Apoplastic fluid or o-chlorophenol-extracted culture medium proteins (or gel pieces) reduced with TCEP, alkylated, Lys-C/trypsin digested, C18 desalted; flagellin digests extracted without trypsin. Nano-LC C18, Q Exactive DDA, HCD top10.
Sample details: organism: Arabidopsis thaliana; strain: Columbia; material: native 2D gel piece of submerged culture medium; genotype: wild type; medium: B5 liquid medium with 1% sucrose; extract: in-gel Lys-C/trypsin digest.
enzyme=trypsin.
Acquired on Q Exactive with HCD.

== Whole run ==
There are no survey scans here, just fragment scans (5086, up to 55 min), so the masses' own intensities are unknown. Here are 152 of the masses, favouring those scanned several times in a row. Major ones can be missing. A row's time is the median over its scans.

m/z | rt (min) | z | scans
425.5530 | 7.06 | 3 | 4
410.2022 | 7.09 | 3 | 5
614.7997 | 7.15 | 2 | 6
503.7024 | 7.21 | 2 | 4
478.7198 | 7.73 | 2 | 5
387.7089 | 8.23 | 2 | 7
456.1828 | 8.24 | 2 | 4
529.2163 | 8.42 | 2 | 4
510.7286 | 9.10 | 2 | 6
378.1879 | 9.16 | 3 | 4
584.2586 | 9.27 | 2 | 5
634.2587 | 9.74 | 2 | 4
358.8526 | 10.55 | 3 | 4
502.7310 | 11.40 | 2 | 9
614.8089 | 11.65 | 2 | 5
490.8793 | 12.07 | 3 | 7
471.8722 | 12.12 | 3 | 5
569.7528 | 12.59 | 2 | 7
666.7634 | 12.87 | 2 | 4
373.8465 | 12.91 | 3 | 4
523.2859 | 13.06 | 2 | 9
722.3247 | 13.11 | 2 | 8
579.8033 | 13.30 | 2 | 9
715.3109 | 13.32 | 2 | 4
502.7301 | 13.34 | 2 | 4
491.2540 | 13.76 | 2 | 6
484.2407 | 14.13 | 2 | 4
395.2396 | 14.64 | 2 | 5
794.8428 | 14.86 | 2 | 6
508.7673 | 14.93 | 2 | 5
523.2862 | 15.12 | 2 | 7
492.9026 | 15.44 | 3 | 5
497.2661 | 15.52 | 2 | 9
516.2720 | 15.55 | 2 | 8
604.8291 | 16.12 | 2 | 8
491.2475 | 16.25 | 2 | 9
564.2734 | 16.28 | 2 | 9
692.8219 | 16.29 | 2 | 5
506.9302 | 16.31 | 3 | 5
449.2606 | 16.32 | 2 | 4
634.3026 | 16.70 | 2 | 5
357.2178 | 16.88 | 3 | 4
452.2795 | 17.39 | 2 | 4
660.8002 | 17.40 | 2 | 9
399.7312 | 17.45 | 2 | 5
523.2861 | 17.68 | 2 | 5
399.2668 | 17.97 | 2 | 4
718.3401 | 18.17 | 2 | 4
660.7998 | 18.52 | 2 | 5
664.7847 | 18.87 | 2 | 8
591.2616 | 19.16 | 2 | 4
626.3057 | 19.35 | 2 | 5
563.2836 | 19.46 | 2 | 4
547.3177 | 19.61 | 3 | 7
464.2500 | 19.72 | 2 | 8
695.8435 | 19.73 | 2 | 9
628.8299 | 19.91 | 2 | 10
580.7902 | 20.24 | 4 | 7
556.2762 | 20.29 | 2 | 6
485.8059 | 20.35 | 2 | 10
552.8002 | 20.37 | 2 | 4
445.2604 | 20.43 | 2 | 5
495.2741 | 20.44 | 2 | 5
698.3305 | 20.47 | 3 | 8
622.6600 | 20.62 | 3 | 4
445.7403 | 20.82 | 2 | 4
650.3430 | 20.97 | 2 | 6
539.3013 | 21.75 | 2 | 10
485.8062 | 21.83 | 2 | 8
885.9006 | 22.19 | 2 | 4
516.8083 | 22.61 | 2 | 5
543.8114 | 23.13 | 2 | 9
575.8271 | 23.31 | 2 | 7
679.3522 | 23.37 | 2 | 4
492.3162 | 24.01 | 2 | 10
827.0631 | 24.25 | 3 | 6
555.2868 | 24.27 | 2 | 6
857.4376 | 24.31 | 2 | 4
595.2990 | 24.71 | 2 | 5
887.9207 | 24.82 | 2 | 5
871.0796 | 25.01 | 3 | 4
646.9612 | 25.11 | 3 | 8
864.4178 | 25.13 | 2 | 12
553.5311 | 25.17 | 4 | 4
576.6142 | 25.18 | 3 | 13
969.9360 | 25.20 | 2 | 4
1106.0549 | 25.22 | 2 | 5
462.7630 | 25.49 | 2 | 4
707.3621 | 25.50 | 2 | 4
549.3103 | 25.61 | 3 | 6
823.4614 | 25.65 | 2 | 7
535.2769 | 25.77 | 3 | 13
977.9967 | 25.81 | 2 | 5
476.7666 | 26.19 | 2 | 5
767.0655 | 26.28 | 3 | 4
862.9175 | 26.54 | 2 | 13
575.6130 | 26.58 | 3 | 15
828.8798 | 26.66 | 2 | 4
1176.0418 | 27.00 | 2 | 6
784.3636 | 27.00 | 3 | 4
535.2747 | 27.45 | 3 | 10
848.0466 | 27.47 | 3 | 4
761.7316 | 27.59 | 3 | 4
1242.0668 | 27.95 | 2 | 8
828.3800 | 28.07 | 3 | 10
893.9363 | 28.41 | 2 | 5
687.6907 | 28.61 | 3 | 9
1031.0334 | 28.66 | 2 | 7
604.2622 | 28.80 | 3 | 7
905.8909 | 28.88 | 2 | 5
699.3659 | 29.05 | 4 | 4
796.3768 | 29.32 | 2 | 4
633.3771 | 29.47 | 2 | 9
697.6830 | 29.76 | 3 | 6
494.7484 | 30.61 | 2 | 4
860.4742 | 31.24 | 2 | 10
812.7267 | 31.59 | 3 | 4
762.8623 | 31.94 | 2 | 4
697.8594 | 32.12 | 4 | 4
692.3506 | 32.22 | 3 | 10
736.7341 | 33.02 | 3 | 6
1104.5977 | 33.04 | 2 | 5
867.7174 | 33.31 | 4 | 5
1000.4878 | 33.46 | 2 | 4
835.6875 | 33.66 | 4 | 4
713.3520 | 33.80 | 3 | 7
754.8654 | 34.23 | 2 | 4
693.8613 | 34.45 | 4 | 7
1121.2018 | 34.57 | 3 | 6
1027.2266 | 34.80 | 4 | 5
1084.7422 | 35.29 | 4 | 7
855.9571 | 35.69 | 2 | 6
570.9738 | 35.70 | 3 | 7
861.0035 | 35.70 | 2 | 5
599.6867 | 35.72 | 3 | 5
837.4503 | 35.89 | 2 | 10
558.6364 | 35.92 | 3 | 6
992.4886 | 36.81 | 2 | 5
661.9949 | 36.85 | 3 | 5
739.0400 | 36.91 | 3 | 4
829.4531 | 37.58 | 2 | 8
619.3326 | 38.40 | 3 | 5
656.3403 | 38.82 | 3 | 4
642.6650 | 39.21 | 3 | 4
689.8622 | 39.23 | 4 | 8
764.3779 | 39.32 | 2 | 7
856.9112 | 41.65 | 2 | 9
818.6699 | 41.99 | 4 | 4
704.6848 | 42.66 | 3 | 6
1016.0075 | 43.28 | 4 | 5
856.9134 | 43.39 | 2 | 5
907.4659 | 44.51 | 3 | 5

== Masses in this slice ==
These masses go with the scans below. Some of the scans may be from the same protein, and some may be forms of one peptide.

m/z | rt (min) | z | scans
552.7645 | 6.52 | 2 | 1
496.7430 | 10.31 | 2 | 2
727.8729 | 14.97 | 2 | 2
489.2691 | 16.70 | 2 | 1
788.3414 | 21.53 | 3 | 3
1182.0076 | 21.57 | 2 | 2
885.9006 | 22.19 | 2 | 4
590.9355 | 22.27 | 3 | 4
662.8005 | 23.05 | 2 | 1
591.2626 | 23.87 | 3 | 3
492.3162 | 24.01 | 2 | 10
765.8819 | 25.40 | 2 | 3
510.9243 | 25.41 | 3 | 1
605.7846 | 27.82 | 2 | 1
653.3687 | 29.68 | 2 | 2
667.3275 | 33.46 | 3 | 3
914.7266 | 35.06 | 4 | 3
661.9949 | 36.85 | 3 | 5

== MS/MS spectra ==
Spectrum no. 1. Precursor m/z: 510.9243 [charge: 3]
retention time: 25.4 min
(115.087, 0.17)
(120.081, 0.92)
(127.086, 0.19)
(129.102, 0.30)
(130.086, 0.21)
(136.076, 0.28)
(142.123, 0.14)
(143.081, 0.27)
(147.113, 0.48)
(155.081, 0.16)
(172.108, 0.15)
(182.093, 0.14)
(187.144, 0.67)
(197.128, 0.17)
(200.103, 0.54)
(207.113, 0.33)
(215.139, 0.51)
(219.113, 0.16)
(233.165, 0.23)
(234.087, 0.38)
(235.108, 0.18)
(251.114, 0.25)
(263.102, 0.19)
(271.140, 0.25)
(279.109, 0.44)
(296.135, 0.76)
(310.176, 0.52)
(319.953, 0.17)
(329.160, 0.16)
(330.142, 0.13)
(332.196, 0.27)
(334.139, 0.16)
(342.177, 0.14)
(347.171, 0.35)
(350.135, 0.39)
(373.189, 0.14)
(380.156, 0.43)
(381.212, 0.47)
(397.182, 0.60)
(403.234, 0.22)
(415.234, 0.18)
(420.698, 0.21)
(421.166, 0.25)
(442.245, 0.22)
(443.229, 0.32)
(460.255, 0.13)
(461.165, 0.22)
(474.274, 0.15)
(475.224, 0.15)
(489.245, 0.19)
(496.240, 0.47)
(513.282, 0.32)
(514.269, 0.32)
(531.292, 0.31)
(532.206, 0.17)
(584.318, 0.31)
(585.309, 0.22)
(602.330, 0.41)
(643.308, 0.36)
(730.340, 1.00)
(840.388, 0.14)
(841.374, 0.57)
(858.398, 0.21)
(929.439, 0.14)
Possible identities:
  QAFIAAAQSFDAYK: confident, 99%
Annotated peaks:
AA-CO internal	115.09
imm. F	120.08
y1-H2O+	129.10
y1-NH3+	130.09
imm. Y	136.08
AA internal	143.08
y1+	147.11
a2+	172.11
b2-H2O+	182.09
b2+	200.10
SF-CO internal	207.11
AF internal	219.11
SF internal	235.11
FD internal	263.10
AAQ internal	271.14
y2+	310.18
b3-H2O+	329.16
b3-NH3+	330.14
AFI internal	332.20
FDA internal	334.14
AAAQ internal	342.18
b3+	347.17
SFD internal	350.14
y3+	381.21
AFIA internal	403.23
y7-H2O++	420.70
b4-H2O+	442.25
b4-NH3+	443.23
b4+	460.26
y4+	496.24
b5-H2O+	513.28
b5-NH3+	514.27
b5+	531.29
b6-H2O+	584.32
b6+	602.33
y5+	643.31
y6+	730.34
y7-H2O+	840.39
y7-NH3+	841.37
y7+	858.40
y8+	929.44

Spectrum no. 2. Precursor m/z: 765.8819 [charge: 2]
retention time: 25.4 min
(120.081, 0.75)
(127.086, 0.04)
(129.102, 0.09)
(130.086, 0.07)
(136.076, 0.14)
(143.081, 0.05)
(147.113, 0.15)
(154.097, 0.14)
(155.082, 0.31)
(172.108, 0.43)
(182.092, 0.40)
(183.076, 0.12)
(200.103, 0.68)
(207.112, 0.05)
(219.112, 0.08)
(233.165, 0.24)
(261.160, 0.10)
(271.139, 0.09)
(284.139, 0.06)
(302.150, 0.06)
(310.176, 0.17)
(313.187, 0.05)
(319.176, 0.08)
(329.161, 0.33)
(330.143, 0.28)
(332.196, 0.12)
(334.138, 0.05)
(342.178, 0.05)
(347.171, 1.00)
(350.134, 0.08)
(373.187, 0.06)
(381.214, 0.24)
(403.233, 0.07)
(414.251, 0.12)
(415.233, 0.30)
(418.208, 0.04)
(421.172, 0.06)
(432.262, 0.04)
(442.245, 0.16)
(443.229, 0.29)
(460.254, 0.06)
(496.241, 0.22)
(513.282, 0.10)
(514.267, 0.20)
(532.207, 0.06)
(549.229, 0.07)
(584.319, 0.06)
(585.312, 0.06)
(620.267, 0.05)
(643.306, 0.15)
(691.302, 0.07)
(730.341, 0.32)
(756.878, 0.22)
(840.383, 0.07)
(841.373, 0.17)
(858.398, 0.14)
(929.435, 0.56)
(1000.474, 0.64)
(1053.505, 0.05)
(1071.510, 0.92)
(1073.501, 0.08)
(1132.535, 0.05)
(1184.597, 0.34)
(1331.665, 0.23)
The same neutral mass as scan 1, at another charge and at about the same time. The peaks in common include scan 1's y1+, y2+, y3+, y4+, y5+, y6+, y7+ and y8+.
Possible identities:
  QAFIAAAQSFDAYK: confident, 99%
Annotated peaks:
imm. F	120.08
y1-H2O+	129.10
y1-NH3+	130.09
imm. Y	136.08
AA internal	143.08
y1+	147.11
a2+	172.11
b2-H2O+	182.09
b2-NH3+	183.08
b2+	200.10
AF internal	219.11
FI-CO internal	233.17
FI internal	261.16
AAQ internal	271.14
y2+	310.18
a3+	319.18
b3-H2O+	329.16
b3-NH3+	330.14
AFI internal	332.20
FDA internal	334.14
AAAQ internal	342.18
b3+	347.17
SFD internal	350.13
y3+	381.21
AFIA internal	403.23
SFDA internal	421.17
a4+	432.26
b4-H2O+	442.25
b4-NH3+	443.23
b4+	460.25
y4+	496.24
b5-H2O+	513.28
b5-NH3+	514.27
b6-H2O+	584.32
y5+	643.31
y6+	730.34
precursor-H2O++	756.88
y7-H2O+	840.38
y7-NH3+	841.37
y7+	858.40
y8+	929.44
y9+	1000.47
y10-H2O+	1053.51
y10+	1071.51
b11-H2O+	1132.54
y11+	1184.60
y12+	1331.67

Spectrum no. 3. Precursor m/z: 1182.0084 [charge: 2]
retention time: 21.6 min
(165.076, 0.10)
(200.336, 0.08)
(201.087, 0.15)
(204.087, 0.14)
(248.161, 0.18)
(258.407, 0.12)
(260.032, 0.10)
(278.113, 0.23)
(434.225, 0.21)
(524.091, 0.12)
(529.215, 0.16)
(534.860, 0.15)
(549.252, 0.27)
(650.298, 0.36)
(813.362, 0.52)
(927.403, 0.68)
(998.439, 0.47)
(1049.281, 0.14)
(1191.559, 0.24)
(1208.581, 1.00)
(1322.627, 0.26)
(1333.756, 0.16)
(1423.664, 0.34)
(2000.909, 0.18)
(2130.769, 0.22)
Possible identities:
  EAYNSC[Carbamidomethyl]NTTNPLANYTDGETK: confident, 99%
Annotated peaks:
b2+	201.09
y2+	248.16
YN internal	278.11
y4+	434.23
y5+	549.25
y6+	650.30
y7+	813.36
y8+	927.40
y9+	998.44
y11-NH3+	1191.56
y11+	1208.58
y12+	1322.63
y13+	1423.66

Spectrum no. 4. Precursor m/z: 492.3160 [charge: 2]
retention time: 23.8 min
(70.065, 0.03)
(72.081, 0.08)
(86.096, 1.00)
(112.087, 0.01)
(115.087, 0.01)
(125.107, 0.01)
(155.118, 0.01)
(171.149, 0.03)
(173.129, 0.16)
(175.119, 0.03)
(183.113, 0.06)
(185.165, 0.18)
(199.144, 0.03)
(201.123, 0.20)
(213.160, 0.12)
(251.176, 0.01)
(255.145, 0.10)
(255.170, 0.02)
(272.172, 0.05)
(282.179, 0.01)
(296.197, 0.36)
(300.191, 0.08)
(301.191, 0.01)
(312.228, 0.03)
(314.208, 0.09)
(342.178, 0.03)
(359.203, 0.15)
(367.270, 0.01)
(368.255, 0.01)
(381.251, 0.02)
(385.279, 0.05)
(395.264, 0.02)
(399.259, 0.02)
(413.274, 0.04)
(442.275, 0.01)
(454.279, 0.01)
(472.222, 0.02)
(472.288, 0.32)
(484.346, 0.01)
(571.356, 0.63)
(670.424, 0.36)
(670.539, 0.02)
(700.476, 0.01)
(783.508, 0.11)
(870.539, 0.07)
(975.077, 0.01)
Possible identities:
  LSLVVISPR: confident, 99%
Annotated peaks:
imm. P	70.07
imm. V	72.08
imm. L/I	86.10
imm. R-NH3	112.09
VV-CO internal	171.15
a2+	173.13
y1+	175.12
b2-H2O+	183.11
LV-CO internal	185.17
VV internal	199.14
b2+	201.12
LV internal	213.16
y2-NH3+	255.15
y2+	272.17
SLV-H2O internal	282.18
b3-H2O+	296.20
SLV internal	300.19
LVV internal	312.23
b3+	314.21
y3-NH3+	342.18
y3+	359.20
a4+	385.28
b4-H2O+	395.26
SLVV internal	399.26
b4+	413.27
y4-H2O+	454.28
y4+	472.29
y5+	571.36
y6+	670.42
y7+	783.51
y8+	870.54

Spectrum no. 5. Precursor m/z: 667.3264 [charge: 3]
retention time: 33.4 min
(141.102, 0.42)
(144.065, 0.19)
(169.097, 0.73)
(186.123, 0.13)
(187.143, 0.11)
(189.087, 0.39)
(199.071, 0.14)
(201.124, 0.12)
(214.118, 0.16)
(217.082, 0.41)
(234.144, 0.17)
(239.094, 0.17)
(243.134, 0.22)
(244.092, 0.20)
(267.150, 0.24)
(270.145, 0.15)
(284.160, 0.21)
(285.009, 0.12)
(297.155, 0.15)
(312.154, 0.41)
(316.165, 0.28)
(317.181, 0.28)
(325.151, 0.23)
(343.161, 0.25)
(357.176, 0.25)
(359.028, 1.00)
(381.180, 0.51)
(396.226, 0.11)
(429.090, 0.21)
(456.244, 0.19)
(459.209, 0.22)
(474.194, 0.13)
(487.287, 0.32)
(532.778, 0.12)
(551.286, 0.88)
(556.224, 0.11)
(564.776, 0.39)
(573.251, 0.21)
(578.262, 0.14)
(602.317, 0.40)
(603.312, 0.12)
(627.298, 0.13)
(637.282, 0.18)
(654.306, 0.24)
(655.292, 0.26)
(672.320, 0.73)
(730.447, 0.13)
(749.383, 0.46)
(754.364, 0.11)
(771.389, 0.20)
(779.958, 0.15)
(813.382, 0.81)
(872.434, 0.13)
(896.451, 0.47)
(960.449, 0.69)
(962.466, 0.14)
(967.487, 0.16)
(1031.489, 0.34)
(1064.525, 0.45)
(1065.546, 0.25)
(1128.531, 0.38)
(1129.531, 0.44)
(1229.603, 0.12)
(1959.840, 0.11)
Possible identities:
  DTIENVVTPAFFDGIM[Oxidation]SK: confident, 99%
Annotated peaks:
PA-CO internal	141.10
PA internal	169.10
NV-CO internal	186.12
a2+	189.09
b2-H2O+	199.07
VT internal	201.12
NV internal	214.12
b2+	217.08
y2+	234.14
IE internal	243.13
EN internal	244.09
TPA internal	270.15
b3-H2O+	312.15
PAF internal	316.17
y3-CH4SO+	317.18
ENV-H2O internal	325.15
ENV internal	343.16
IEN internal	357.18
y3+	381.18
IENV internal	456.24
b4+	459.21
y5-CH4SO+	487.29
y10-CH4SO++	532.78
y5+	551.29
b5-NH3+	556.22
y10++	564.78
b5+	573.25
PAFFD internal	578.26
y6-CH4SO+	602.32
b6-H2O+	654.31
b6-NH3+	655.29
b6+	672.32
y7-CH4SO+	749.38
b7-NH3+	754.36
b7+	771.39
y7+	813.38
b8+	872.43
y8-CH4SO+	896.45
y8+	960.45
y9-CH4SO+	967.49
y9+	1031.49
y10+	1128.53
y10+ 13C	1129.53

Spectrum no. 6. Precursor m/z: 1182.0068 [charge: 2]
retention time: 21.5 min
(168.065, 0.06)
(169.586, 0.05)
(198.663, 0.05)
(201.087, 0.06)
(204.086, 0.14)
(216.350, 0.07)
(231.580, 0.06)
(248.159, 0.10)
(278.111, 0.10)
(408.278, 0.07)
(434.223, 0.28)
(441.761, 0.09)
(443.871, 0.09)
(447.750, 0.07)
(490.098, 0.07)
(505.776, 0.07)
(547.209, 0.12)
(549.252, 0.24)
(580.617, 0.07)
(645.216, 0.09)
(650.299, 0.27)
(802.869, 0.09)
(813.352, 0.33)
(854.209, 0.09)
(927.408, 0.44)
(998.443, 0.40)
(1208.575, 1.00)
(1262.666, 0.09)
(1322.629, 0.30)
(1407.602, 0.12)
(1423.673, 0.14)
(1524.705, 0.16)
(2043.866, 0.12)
The same precursor as scan 3 and at about the same time. The peaks in common include scan 3's y5+, y6+, y7+, y8+, y9+, y11+, y12+ and y13+.
Possible identities:
  EAYNSC[Carbamidomethyl]NTTNPLANYTDGETK: confident, 99%
Annotated peaks:
b2+	201.09
y2+	248.16
YN internal	278.11
y4+	434.22
b5-H2O+	547.21
y5+	549.25
y6+	650.30
y7+	813.35
y8+	927.41
y9+	998.44
y11+	1208.58
y12+	1322.63
y13+	1423.67
y14+	1524.71

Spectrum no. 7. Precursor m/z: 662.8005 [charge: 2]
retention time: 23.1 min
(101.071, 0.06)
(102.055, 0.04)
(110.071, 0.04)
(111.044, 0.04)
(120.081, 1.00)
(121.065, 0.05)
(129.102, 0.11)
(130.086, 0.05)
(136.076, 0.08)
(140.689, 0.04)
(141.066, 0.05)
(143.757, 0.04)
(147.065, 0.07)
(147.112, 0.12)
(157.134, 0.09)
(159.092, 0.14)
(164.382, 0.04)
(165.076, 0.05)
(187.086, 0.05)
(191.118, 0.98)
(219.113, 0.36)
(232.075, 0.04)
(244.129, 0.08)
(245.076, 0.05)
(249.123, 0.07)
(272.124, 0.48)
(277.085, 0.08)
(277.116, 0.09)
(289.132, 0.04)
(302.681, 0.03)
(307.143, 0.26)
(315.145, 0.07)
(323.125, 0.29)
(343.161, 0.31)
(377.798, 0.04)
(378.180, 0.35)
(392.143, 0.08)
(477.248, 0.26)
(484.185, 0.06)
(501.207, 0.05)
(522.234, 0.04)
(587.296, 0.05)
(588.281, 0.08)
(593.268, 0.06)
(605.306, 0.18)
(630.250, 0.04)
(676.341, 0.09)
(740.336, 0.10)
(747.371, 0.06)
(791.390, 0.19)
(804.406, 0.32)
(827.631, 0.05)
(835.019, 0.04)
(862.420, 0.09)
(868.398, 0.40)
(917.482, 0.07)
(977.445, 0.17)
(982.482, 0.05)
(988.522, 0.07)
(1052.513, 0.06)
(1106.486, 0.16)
Possible identities:
  AFEDAWQVAC[Carbamidomethyl]K: confident, 99%
Annotated peaks:
imm. Q	101.07
imm. E	102.06
imm. F	120.08
y1-H2O+	129.10
y1-NH3+	130.09
y1+	147.11
imm. W	159.09
a2+	191.12
b2+	219.11
AC[Carbamidomethyl] internal	232.08
ED internal	245.08
FE-CO internal	249.12
FE internal	277.12
y2-H2O+	289.13
y2+	307.14
WQ internal	315.15
y3+	378.18
FED internal	392.14
y4+	477.25
DAWQ internal	501.21
y5-NH3+	588.28
y5+	605.31
y6+	791.39
y7+	862.42
y8+	977.45
y9+	1106.49
Probably co-isolated: DGVAIGAFAAM[Oxidation]ER [z=2] - b3+ 272.12, b4+ 343.16, y4+ 522.23, y5+ 593.27, y6+ 740.34, y8+ 868.40, y10+ 1052.51

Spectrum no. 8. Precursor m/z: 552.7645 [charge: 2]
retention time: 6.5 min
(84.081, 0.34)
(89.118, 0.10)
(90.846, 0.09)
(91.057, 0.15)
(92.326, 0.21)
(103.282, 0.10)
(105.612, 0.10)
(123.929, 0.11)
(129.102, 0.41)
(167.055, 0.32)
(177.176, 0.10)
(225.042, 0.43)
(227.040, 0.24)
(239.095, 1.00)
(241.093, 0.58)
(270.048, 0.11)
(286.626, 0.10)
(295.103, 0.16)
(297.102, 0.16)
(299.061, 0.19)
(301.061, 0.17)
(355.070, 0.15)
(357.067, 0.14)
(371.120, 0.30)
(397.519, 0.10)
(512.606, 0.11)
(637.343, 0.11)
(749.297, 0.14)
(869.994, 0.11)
Possible identities:
  KINGGEC[Carbamidomethyl]NGR: tentative, 60%
Annotated peaks:
imm. K-NH3	84.08
y7+	749.30

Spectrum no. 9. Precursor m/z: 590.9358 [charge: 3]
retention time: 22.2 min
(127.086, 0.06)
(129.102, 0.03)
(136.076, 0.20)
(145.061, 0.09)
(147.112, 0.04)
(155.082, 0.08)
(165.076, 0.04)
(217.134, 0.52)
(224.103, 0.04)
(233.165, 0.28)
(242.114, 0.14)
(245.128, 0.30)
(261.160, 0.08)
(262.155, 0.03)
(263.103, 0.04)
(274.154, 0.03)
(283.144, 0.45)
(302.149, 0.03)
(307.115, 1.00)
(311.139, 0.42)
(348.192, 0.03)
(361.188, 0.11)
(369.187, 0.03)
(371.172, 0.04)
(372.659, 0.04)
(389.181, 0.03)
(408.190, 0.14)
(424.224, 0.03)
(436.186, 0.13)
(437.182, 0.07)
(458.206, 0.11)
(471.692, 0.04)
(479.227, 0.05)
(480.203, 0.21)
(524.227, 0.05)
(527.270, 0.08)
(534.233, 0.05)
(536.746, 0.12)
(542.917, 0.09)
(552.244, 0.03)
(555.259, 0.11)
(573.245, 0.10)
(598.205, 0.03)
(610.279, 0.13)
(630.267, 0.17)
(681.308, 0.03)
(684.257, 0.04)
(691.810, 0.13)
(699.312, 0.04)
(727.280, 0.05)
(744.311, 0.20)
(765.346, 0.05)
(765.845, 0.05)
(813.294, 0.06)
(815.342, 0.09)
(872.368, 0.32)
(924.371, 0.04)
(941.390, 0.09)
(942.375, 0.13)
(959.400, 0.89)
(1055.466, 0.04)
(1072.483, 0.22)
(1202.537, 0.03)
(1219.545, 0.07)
Possible identities:
  SGPFYFISGANGHC[Carbamidomethyl]EK: confident, 99%
Annotated peaks:
GP-CO internal	127.09
y1-H2O+	129.10
imm. Y	136.08
b2+	145.06
y1+	147.11
GP internal	155.08
PF-CO internal	217.13
b3-H2O+	224.10
FI-CO internal	233.17
b3+	242.11
PF internal	245.13
FI internal	261.16
FY-CO internal	283.14
GPF internal	302.15
FY internal	311.14
FIS internal	348.19
a4+	361.19
b4-H2O+	371.17
y6++	372.66
b4+	389.18
PFY internal	408.19
YFI internal	424.22
y3+	436.19
FYF internal	458.21
y9-NH3++	471.69
y9++	480.20
b5-H2O+	534.23
y10++	536.75
y14+++	542.92
b5+	552.24
PFYF internal	555.26
y4+	573.25
y11++	610.28
y5+	630.27
b6-H2O+	681.31
y12++	691.81
b6+	699.31
y6-NH3+	727.28
y6+	744.31
y13++	765.35
y13++ 13C	765.85
y7+	815.34
y8+	872.37
y9-H2O+	941.39
y9-NH3+	942.38
y9+	959.40
y10-NH3+	1055.47
y10+	1072.48
y11+	1219.55

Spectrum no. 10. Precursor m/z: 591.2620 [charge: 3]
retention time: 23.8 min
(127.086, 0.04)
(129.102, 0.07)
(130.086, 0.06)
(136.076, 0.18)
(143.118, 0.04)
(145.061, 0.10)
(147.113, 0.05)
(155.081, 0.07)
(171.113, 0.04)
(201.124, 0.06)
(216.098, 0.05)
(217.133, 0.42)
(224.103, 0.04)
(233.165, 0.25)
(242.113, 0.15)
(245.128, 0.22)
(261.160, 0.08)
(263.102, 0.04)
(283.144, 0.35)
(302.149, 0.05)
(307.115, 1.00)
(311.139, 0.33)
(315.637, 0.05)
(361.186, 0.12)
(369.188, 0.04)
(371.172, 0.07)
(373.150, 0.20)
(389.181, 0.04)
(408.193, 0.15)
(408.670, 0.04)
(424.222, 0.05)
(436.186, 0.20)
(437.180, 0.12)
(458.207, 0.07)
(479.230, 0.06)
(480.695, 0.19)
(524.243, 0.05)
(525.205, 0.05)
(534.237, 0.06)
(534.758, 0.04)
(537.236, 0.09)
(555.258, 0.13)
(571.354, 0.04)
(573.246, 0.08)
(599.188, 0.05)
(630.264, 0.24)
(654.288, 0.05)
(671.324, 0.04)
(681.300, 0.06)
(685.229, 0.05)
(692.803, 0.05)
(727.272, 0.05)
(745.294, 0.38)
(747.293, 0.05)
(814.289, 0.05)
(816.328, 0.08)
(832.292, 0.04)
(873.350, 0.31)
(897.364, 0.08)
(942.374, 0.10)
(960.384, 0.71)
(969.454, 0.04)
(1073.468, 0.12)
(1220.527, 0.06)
Compared with scan 9, this peptide measures about 0.98 Da heavier. Shared peaks include scan 9's b2+, b3+, b4+, y1+, y3+, y4+ and y5+. Shifted by that mass, divided by the ion's charge: scan 9's y6+ to 745.29, y6++ to 373.15, y7+ to 816.33, y8+ to 873.35, y9+ to 960.38.
Possible identities:
  SGPFYFISGAN[Deamidated]GHC[Carbamidomethyl]EK: confident, 99%
Annotated peaks:
GP-CO internal	127.09
y1-H2O+	129.10
y1-NH3+	130.09
imm. Y	136.08
b2+	145.06
y1+	147.11
GP internal	155.08
IS internal	201.12
SGA internal	216.10
PF-CO internal	217.13
b3-H2O+	224.10
FI-CO internal	233.17
b3+	242.11
PF internal	245.13
FI internal	261.16
FY-CO internal	283.14
GPF internal	302.15
FY internal	311.14
y5++	315.64
a4+	361.19
b4-H2O+	371.17
y6++	373.15
b4+	389.18
PFY internal	408.19
y7++	408.67
YFI internal	424.22
y3+	436.19
y8++	437.18
FYF internal	458.21
y9++	480.70
b5-H2O+	534.24
y10++	537.24
PFYF internal	555.26
y4+	573.25
y5+	630.26
b6-H2O+	681.30
y6+	745.29
y7+	816.33
y8+	873.35
y9-H2O+	942.37
y9+	960.38
y10+	1073.47
y11+	1220.53

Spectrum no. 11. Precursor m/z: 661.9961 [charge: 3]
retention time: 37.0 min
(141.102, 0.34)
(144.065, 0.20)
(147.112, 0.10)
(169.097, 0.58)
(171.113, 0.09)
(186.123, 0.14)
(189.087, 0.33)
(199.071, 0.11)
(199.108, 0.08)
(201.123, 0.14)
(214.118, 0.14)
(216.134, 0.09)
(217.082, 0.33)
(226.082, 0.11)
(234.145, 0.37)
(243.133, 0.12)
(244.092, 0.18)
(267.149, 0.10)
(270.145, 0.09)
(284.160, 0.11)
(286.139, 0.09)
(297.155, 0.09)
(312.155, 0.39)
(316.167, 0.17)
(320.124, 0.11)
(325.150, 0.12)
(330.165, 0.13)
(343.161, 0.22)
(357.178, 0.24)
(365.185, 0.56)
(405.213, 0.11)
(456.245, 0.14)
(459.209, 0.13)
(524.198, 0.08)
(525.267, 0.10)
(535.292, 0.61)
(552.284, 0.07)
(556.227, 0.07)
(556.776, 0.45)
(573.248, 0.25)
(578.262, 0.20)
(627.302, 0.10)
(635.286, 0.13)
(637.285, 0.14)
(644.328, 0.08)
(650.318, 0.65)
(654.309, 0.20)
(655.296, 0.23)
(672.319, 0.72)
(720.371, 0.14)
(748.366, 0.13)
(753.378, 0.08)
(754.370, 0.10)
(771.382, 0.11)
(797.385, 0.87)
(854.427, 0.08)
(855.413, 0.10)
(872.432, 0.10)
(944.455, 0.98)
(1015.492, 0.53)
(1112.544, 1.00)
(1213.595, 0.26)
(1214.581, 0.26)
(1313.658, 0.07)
Compared with scan 5, this peptide measures about 15.99 Da lighter. Recurring here: that scan's b2+, b4+, b5+, b6+, b7+, b8+ and y2+. Shifted by that mass: scan 5's y3+ to 365.19, y5+ to 535.29, y7+ to 797.39, y8+ to 944.46, y9+ to 1015.49.
Possible identities:
  DTIENVVTPAFFDGIMSK: confident, 99%
Annotated peaks:
PA-CO internal	141.10
y1+	147.11
PA internal	169.10
GI internal	171.11
NV-CO internal	186.12
a2+	189.09
b2-H2O+	199.07
TP internal	199.11
VT internal	201.12
NV internal	214.12
y2-H2O+	216.13
b2+	217.08
EN-H2O internal	226.08
y2+	234.15
IE internal	243.13
EN internal	244.09
TPA internal	270.15
DGI internal	286.14
b3-H2O+	312.16
PAF internal	316.17
FDG internal	320.12
ENV-H2O internal	325.15
b3+	330.17
ENV internal	343.16
IEN internal	357.18
y3+	365.19
IENV internal	456.25
b4+	459.21
y5+	535.29
b5-NH3+	556.23
y10++	556.78
b5+	573.25
PAFFD internal	578.26
PAFFDG internal	635.29
a6+	644.33
y6+	650.32
b6-H2O+	654.31
b6-NH3+	655.30
b6+	672.32
b7-H2O+	753.38
b7+	771.38
y7+	797.39
b8-H2O+	854.43
b8-NH3+	855.41
b8+	872.43
y8+	944.46
y9+	1015.49
y10+	1112.54
y11+	1213.60

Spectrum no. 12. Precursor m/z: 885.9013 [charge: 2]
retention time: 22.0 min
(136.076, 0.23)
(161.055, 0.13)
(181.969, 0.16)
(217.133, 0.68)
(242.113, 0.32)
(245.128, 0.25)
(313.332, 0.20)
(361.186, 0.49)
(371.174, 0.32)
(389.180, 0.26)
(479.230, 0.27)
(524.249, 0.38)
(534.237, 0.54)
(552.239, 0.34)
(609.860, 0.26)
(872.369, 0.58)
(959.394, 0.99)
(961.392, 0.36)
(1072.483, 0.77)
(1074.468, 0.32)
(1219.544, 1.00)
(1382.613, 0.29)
Same neutral mass as scan 9, at another charge and at about the same time. The peaks in common include that scan's b3+, b4+, b5+, y8+, y9+, y10+ and y11+.
Possible identities:
  SGPFYFISGANGHC[Carbamidomethyl]EK: fairly confident, 90%
Annotated peaks:
imm. Y	136.08
PF-CO internal	217.13
b3+	242.11
PF internal	245.13
a4+	361.19
b4-H2O+	371.17
b4+	389.18
a5+	524.25
b5-H2O+	534.24
b5+	552.24
y8+	872.37
y9+	959.39
y10+	1072.48
y11+	1219.54
y12+	1382.61

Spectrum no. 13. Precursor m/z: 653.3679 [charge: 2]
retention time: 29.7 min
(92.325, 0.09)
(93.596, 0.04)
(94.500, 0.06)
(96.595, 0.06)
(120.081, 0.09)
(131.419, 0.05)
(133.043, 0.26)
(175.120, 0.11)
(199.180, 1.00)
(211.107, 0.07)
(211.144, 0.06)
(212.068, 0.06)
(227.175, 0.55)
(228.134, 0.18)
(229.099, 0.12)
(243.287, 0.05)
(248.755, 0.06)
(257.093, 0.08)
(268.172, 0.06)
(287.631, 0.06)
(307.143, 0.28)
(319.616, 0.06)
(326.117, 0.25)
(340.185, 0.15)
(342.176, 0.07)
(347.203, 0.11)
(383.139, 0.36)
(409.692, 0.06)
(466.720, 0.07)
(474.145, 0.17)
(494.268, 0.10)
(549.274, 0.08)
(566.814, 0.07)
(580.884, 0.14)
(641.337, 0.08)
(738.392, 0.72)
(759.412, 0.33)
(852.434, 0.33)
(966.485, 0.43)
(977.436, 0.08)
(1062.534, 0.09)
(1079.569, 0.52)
Possible identities:
  IILNNPFFTAR: confident, 99%
Annotated peaks:
imm. F	120.08
y1+	175.12
a2+	199.18
b2+	227.18
LN internal	228.13
LNN internal	342.18
y3+	347.20
y4+	494.27
y5+	641.34
y6+	738.39
y7+	852.43
y8+	966.49
y9-NH3+	1062.53
y9+	1079.57

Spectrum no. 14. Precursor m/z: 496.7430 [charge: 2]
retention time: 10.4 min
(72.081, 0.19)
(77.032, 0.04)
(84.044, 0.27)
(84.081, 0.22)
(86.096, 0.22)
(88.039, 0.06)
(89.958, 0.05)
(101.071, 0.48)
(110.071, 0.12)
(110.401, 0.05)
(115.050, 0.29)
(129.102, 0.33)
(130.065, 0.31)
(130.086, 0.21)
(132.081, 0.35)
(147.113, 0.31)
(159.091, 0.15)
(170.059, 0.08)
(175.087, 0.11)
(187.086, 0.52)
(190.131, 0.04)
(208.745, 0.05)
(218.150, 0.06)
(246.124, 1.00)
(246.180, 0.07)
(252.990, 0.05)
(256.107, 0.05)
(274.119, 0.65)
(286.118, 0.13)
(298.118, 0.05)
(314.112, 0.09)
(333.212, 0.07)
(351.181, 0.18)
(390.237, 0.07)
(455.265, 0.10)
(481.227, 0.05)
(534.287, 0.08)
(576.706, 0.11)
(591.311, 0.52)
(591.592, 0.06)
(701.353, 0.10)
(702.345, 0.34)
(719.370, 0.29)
Possible identities:
  SWQGGSGSVK: confident, 99%
Annotated peaks:
imm. V	72.08
imm. Q-NH3	84.04
imm. K-NH3	84.08
imm. Q	101.07
GG internal	115.05
y1-H2O+	129.10
y1-NH3+	130.09
y1+	147.11
imm. W	159.09
a2+	246.12
y2+	246.18
b2-H2O+	256.11
b2+	274.12
y3+	333.21
y8-H2O++	351.18
y4+	390.24
y6+	534.29
y7+	591.31
y8-H2O+	701.35
y8-NH3+	702.35
y8+	719.37

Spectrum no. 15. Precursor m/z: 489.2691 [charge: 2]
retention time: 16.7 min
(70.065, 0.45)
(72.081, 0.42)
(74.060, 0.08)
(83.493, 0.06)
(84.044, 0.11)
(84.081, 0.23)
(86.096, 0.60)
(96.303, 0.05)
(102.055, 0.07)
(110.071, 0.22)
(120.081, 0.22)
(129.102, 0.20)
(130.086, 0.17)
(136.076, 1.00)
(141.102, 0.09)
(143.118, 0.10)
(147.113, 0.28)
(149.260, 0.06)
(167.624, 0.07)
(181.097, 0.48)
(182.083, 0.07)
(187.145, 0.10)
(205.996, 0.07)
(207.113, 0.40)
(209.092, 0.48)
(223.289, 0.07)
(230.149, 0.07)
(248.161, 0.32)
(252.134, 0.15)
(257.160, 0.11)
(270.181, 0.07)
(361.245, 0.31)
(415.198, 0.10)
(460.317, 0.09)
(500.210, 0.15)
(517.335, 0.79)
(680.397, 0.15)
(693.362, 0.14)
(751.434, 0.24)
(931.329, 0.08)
Possible identities:
  EPAYGVLTK: confident, 99%
Annotated peaks:
imm. P	70.07
imm. V	72.08
imm. T	74.06
imm. E-H2O	84.04
imm. K-NH3	84.08
imm. L/I	86.10
a1+	102.06
y1-H2O+	129.10
y1-NH3+	130.09
imm. Y	136.08
y1+	147.11
b2-H2O+	209.09
y2-H2O+	230.15
y2+	248.16
GVL internal	270.18
y3+	361.25
y4+	460.32
b5-H2O+	500.21
y5+	517.34
y6+	680.40
y7+	751.43

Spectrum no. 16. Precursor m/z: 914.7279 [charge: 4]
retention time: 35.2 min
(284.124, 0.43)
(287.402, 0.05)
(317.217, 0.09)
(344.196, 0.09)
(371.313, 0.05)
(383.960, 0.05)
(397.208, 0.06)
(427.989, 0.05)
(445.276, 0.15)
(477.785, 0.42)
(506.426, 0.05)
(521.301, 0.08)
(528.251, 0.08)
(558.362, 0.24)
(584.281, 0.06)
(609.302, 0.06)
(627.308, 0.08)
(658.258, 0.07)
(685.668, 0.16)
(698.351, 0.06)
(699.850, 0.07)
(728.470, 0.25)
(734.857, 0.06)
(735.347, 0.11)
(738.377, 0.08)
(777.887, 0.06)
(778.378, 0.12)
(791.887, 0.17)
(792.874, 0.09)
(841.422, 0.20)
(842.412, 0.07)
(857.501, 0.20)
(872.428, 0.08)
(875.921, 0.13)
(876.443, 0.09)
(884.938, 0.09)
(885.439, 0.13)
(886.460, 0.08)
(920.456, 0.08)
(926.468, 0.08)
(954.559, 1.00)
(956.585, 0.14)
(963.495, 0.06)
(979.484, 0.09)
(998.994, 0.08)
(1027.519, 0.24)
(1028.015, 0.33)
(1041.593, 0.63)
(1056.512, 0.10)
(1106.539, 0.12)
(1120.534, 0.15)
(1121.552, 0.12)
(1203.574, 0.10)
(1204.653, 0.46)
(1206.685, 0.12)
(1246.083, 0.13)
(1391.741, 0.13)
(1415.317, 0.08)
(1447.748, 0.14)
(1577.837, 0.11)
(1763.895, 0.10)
Possible identities:
  VLPADPFVINHPDEHLVSVEGWYSPEGIIQGIK: fairly confident, 90%
Annotated peaks:
PAD internal	284.12
y3+	317.22
PFV internal	344.20
LPAD internal	397.21
y4+	445.28
y9++	477.79
y10++	521.30
y5+	558.36
b13-NH3++	699.85
y7+	728.47
b15++	841.42
y8+	857.50
b23+++	872.43
y9+	954.56
y10+	1041.59
y11+	1204.65
y13+	1447.75

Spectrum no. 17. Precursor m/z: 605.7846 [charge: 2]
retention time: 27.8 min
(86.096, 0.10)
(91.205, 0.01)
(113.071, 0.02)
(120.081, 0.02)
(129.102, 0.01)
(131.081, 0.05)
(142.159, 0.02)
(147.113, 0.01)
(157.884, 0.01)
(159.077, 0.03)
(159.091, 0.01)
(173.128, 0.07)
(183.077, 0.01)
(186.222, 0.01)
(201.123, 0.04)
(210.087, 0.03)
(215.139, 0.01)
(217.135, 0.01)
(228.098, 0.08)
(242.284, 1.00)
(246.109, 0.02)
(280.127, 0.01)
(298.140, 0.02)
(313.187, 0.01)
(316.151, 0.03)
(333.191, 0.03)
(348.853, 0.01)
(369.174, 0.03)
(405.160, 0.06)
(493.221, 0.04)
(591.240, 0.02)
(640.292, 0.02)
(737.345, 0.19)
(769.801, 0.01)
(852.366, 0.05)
Possible identities:
  ASSLDPFC[Carbamidomethyl]WK: confident, 99%
Annotated peaks:
imm. L/I	86.10
imm. F	120.08
y1-H2O+	129.10
a2+	131.08
y1+	147.11
b2+	159.08
imm. W	159.09
b3-H2O+	228.10
b3+	246.11
SLD-H2O internal	298.14
SLD internal	316.15
y2+	333.19
y5++	369.17
PFC[Carbamidomethyl] internal	405.16
y3+	493.22
PFC[Carbamidomethyl]W internal	591.24
y4+	640.29
y5+	737.35
y6+	852.37

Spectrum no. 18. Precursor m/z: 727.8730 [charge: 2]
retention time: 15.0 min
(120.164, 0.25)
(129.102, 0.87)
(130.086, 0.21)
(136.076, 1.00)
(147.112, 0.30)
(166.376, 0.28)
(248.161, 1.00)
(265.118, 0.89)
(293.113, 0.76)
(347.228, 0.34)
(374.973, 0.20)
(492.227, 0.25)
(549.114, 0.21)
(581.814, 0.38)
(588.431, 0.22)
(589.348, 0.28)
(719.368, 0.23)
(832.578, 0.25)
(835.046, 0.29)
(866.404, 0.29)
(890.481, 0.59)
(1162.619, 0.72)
Possible identities:
  YESGKDSVLEVTK: confident, 99%
Annotated peaks:
y1-H2O+	129.10
y1-NH3+	130.09
imm. Y	136.08
y1+	147.11
y2+	248.16
a2+	265.12
b2+	293.11
y3+	347.23
y11++	581.81
y5+	589.35
precursor-NH3++	719.37
b8+	866.40
y8+	890.48
y11+	1162.62

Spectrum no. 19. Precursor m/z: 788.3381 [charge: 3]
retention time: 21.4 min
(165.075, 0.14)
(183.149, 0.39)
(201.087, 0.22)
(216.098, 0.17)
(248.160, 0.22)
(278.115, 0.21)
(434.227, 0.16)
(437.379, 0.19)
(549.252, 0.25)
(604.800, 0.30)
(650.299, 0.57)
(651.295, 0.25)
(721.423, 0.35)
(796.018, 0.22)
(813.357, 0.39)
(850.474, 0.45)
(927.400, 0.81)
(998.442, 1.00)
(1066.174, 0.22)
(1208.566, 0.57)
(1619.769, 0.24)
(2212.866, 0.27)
The same neutral mass as scan 6, at another charge and at about the same time. The peaks in common include scan 6's y2+, y4+, y5+, y6+, y7+, y8+, y9+ and y11+.
Possible identities:
  EAYNSC[Carbamidomethyl]NTTNPLANYTDGETK: fairly confident, 90%
Annotated peaks:
b2+	201.09
NT internal	216.10
y2+	248.16
YN internal	278.12
y4+	434.23
y5+	549.25
y11++	604.80
y6+	650.30
y7+	813.36
y8+	927.40
y9+	998.44
y11+	1208.57

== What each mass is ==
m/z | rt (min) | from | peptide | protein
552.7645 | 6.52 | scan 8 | KINGGEC[Carbamidomethyl]NGR (uncertain) | At2g43620, if the peptide is right
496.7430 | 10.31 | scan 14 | SWQGGSGSVK | hypothetical protein (A0A178ULF7)
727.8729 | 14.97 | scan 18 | YESGKDSVLEVTK | ENODL14
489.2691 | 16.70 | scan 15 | EPAYGVLTK | Eukaryotic aspartyl protease family protein (F4J3C0)
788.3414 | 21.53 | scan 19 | EAYNSC[Carbamidomethyl]NTTNPLANYTDGETK | ENODL14
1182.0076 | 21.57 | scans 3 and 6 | EAYNSC[Carbamidomethyl]NTTNPLANYTDGETK | ENODL14
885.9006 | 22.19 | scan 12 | SGPFYFISGANGHC[Carbamidomethyl]EK | ENODL14
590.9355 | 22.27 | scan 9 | SGPFYFISGANGHC[Carbamidomethyl]EK | ENODL14
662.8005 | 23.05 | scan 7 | AFEDAWQVAC[Carbamidomethyl]K | hypothetical protein (A0A178ULF7)
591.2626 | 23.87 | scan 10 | SGPFYFISGAN[Deamidated]GHC[Carbamidomethyl]EK | ENODL14
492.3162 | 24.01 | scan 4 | LSLVVISPR | ENODL14
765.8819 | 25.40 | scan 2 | QAFIAAAQSFDAYK | At2g43620
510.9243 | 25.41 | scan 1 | QAFIAAAQSFDAYK | At2g43620
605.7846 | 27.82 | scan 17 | ASSLDPFC[Carbamidomethyl]WK | hypothetical protein (A0A178ULF7)
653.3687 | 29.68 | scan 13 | IILNNPFFTAR | Eukaryotic aspartyl protease family protein (F4J3C0)
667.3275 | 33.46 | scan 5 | DTIENVVTPAFFDGIM[Oxidation]SK | At2g43620
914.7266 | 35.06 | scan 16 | VLPADPFVINHPDEHLVSVEGWYSPEGIIQGIK | PBP1
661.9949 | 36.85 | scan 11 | DTIENVVTPAFFDGIMSK | At2g43620

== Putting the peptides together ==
- Scans 1, 2, 5 and 11: 2 peptides of Endochitinase At2g43620 (At2g43620, O22841, Arabidopsis thaliana). These scans cover residues 88-105 and 119-132 of its 283 residues. Scan 8 may belong here too.
- Scans 3, 4, 6, 9, 10, 12, 18 and 19: 4 peptides of Early nodulin-like protein 14 (ENODL14, Q9SK27, Arabidopsis thaliana). These scans cover residues 69-102, 108-123 and 127-135 of its 182 residues.
- Scans 7, 14 and 17: 3 peptides of hypothetical protein (AXX17_At5g14140, A0A178ULF7, Arabidopsis thaliana). These scans cover residues 69-79, 303-312 and 393-402 of its 435 residues.
- Scans 13 and 15: 2 peptides of Eukaryotic aspartyl protease family protein (At3g51350, F4J3C0, Arabidopsis thaliana). These scans cover residues 338-346 and 393-403 of its 528 residues.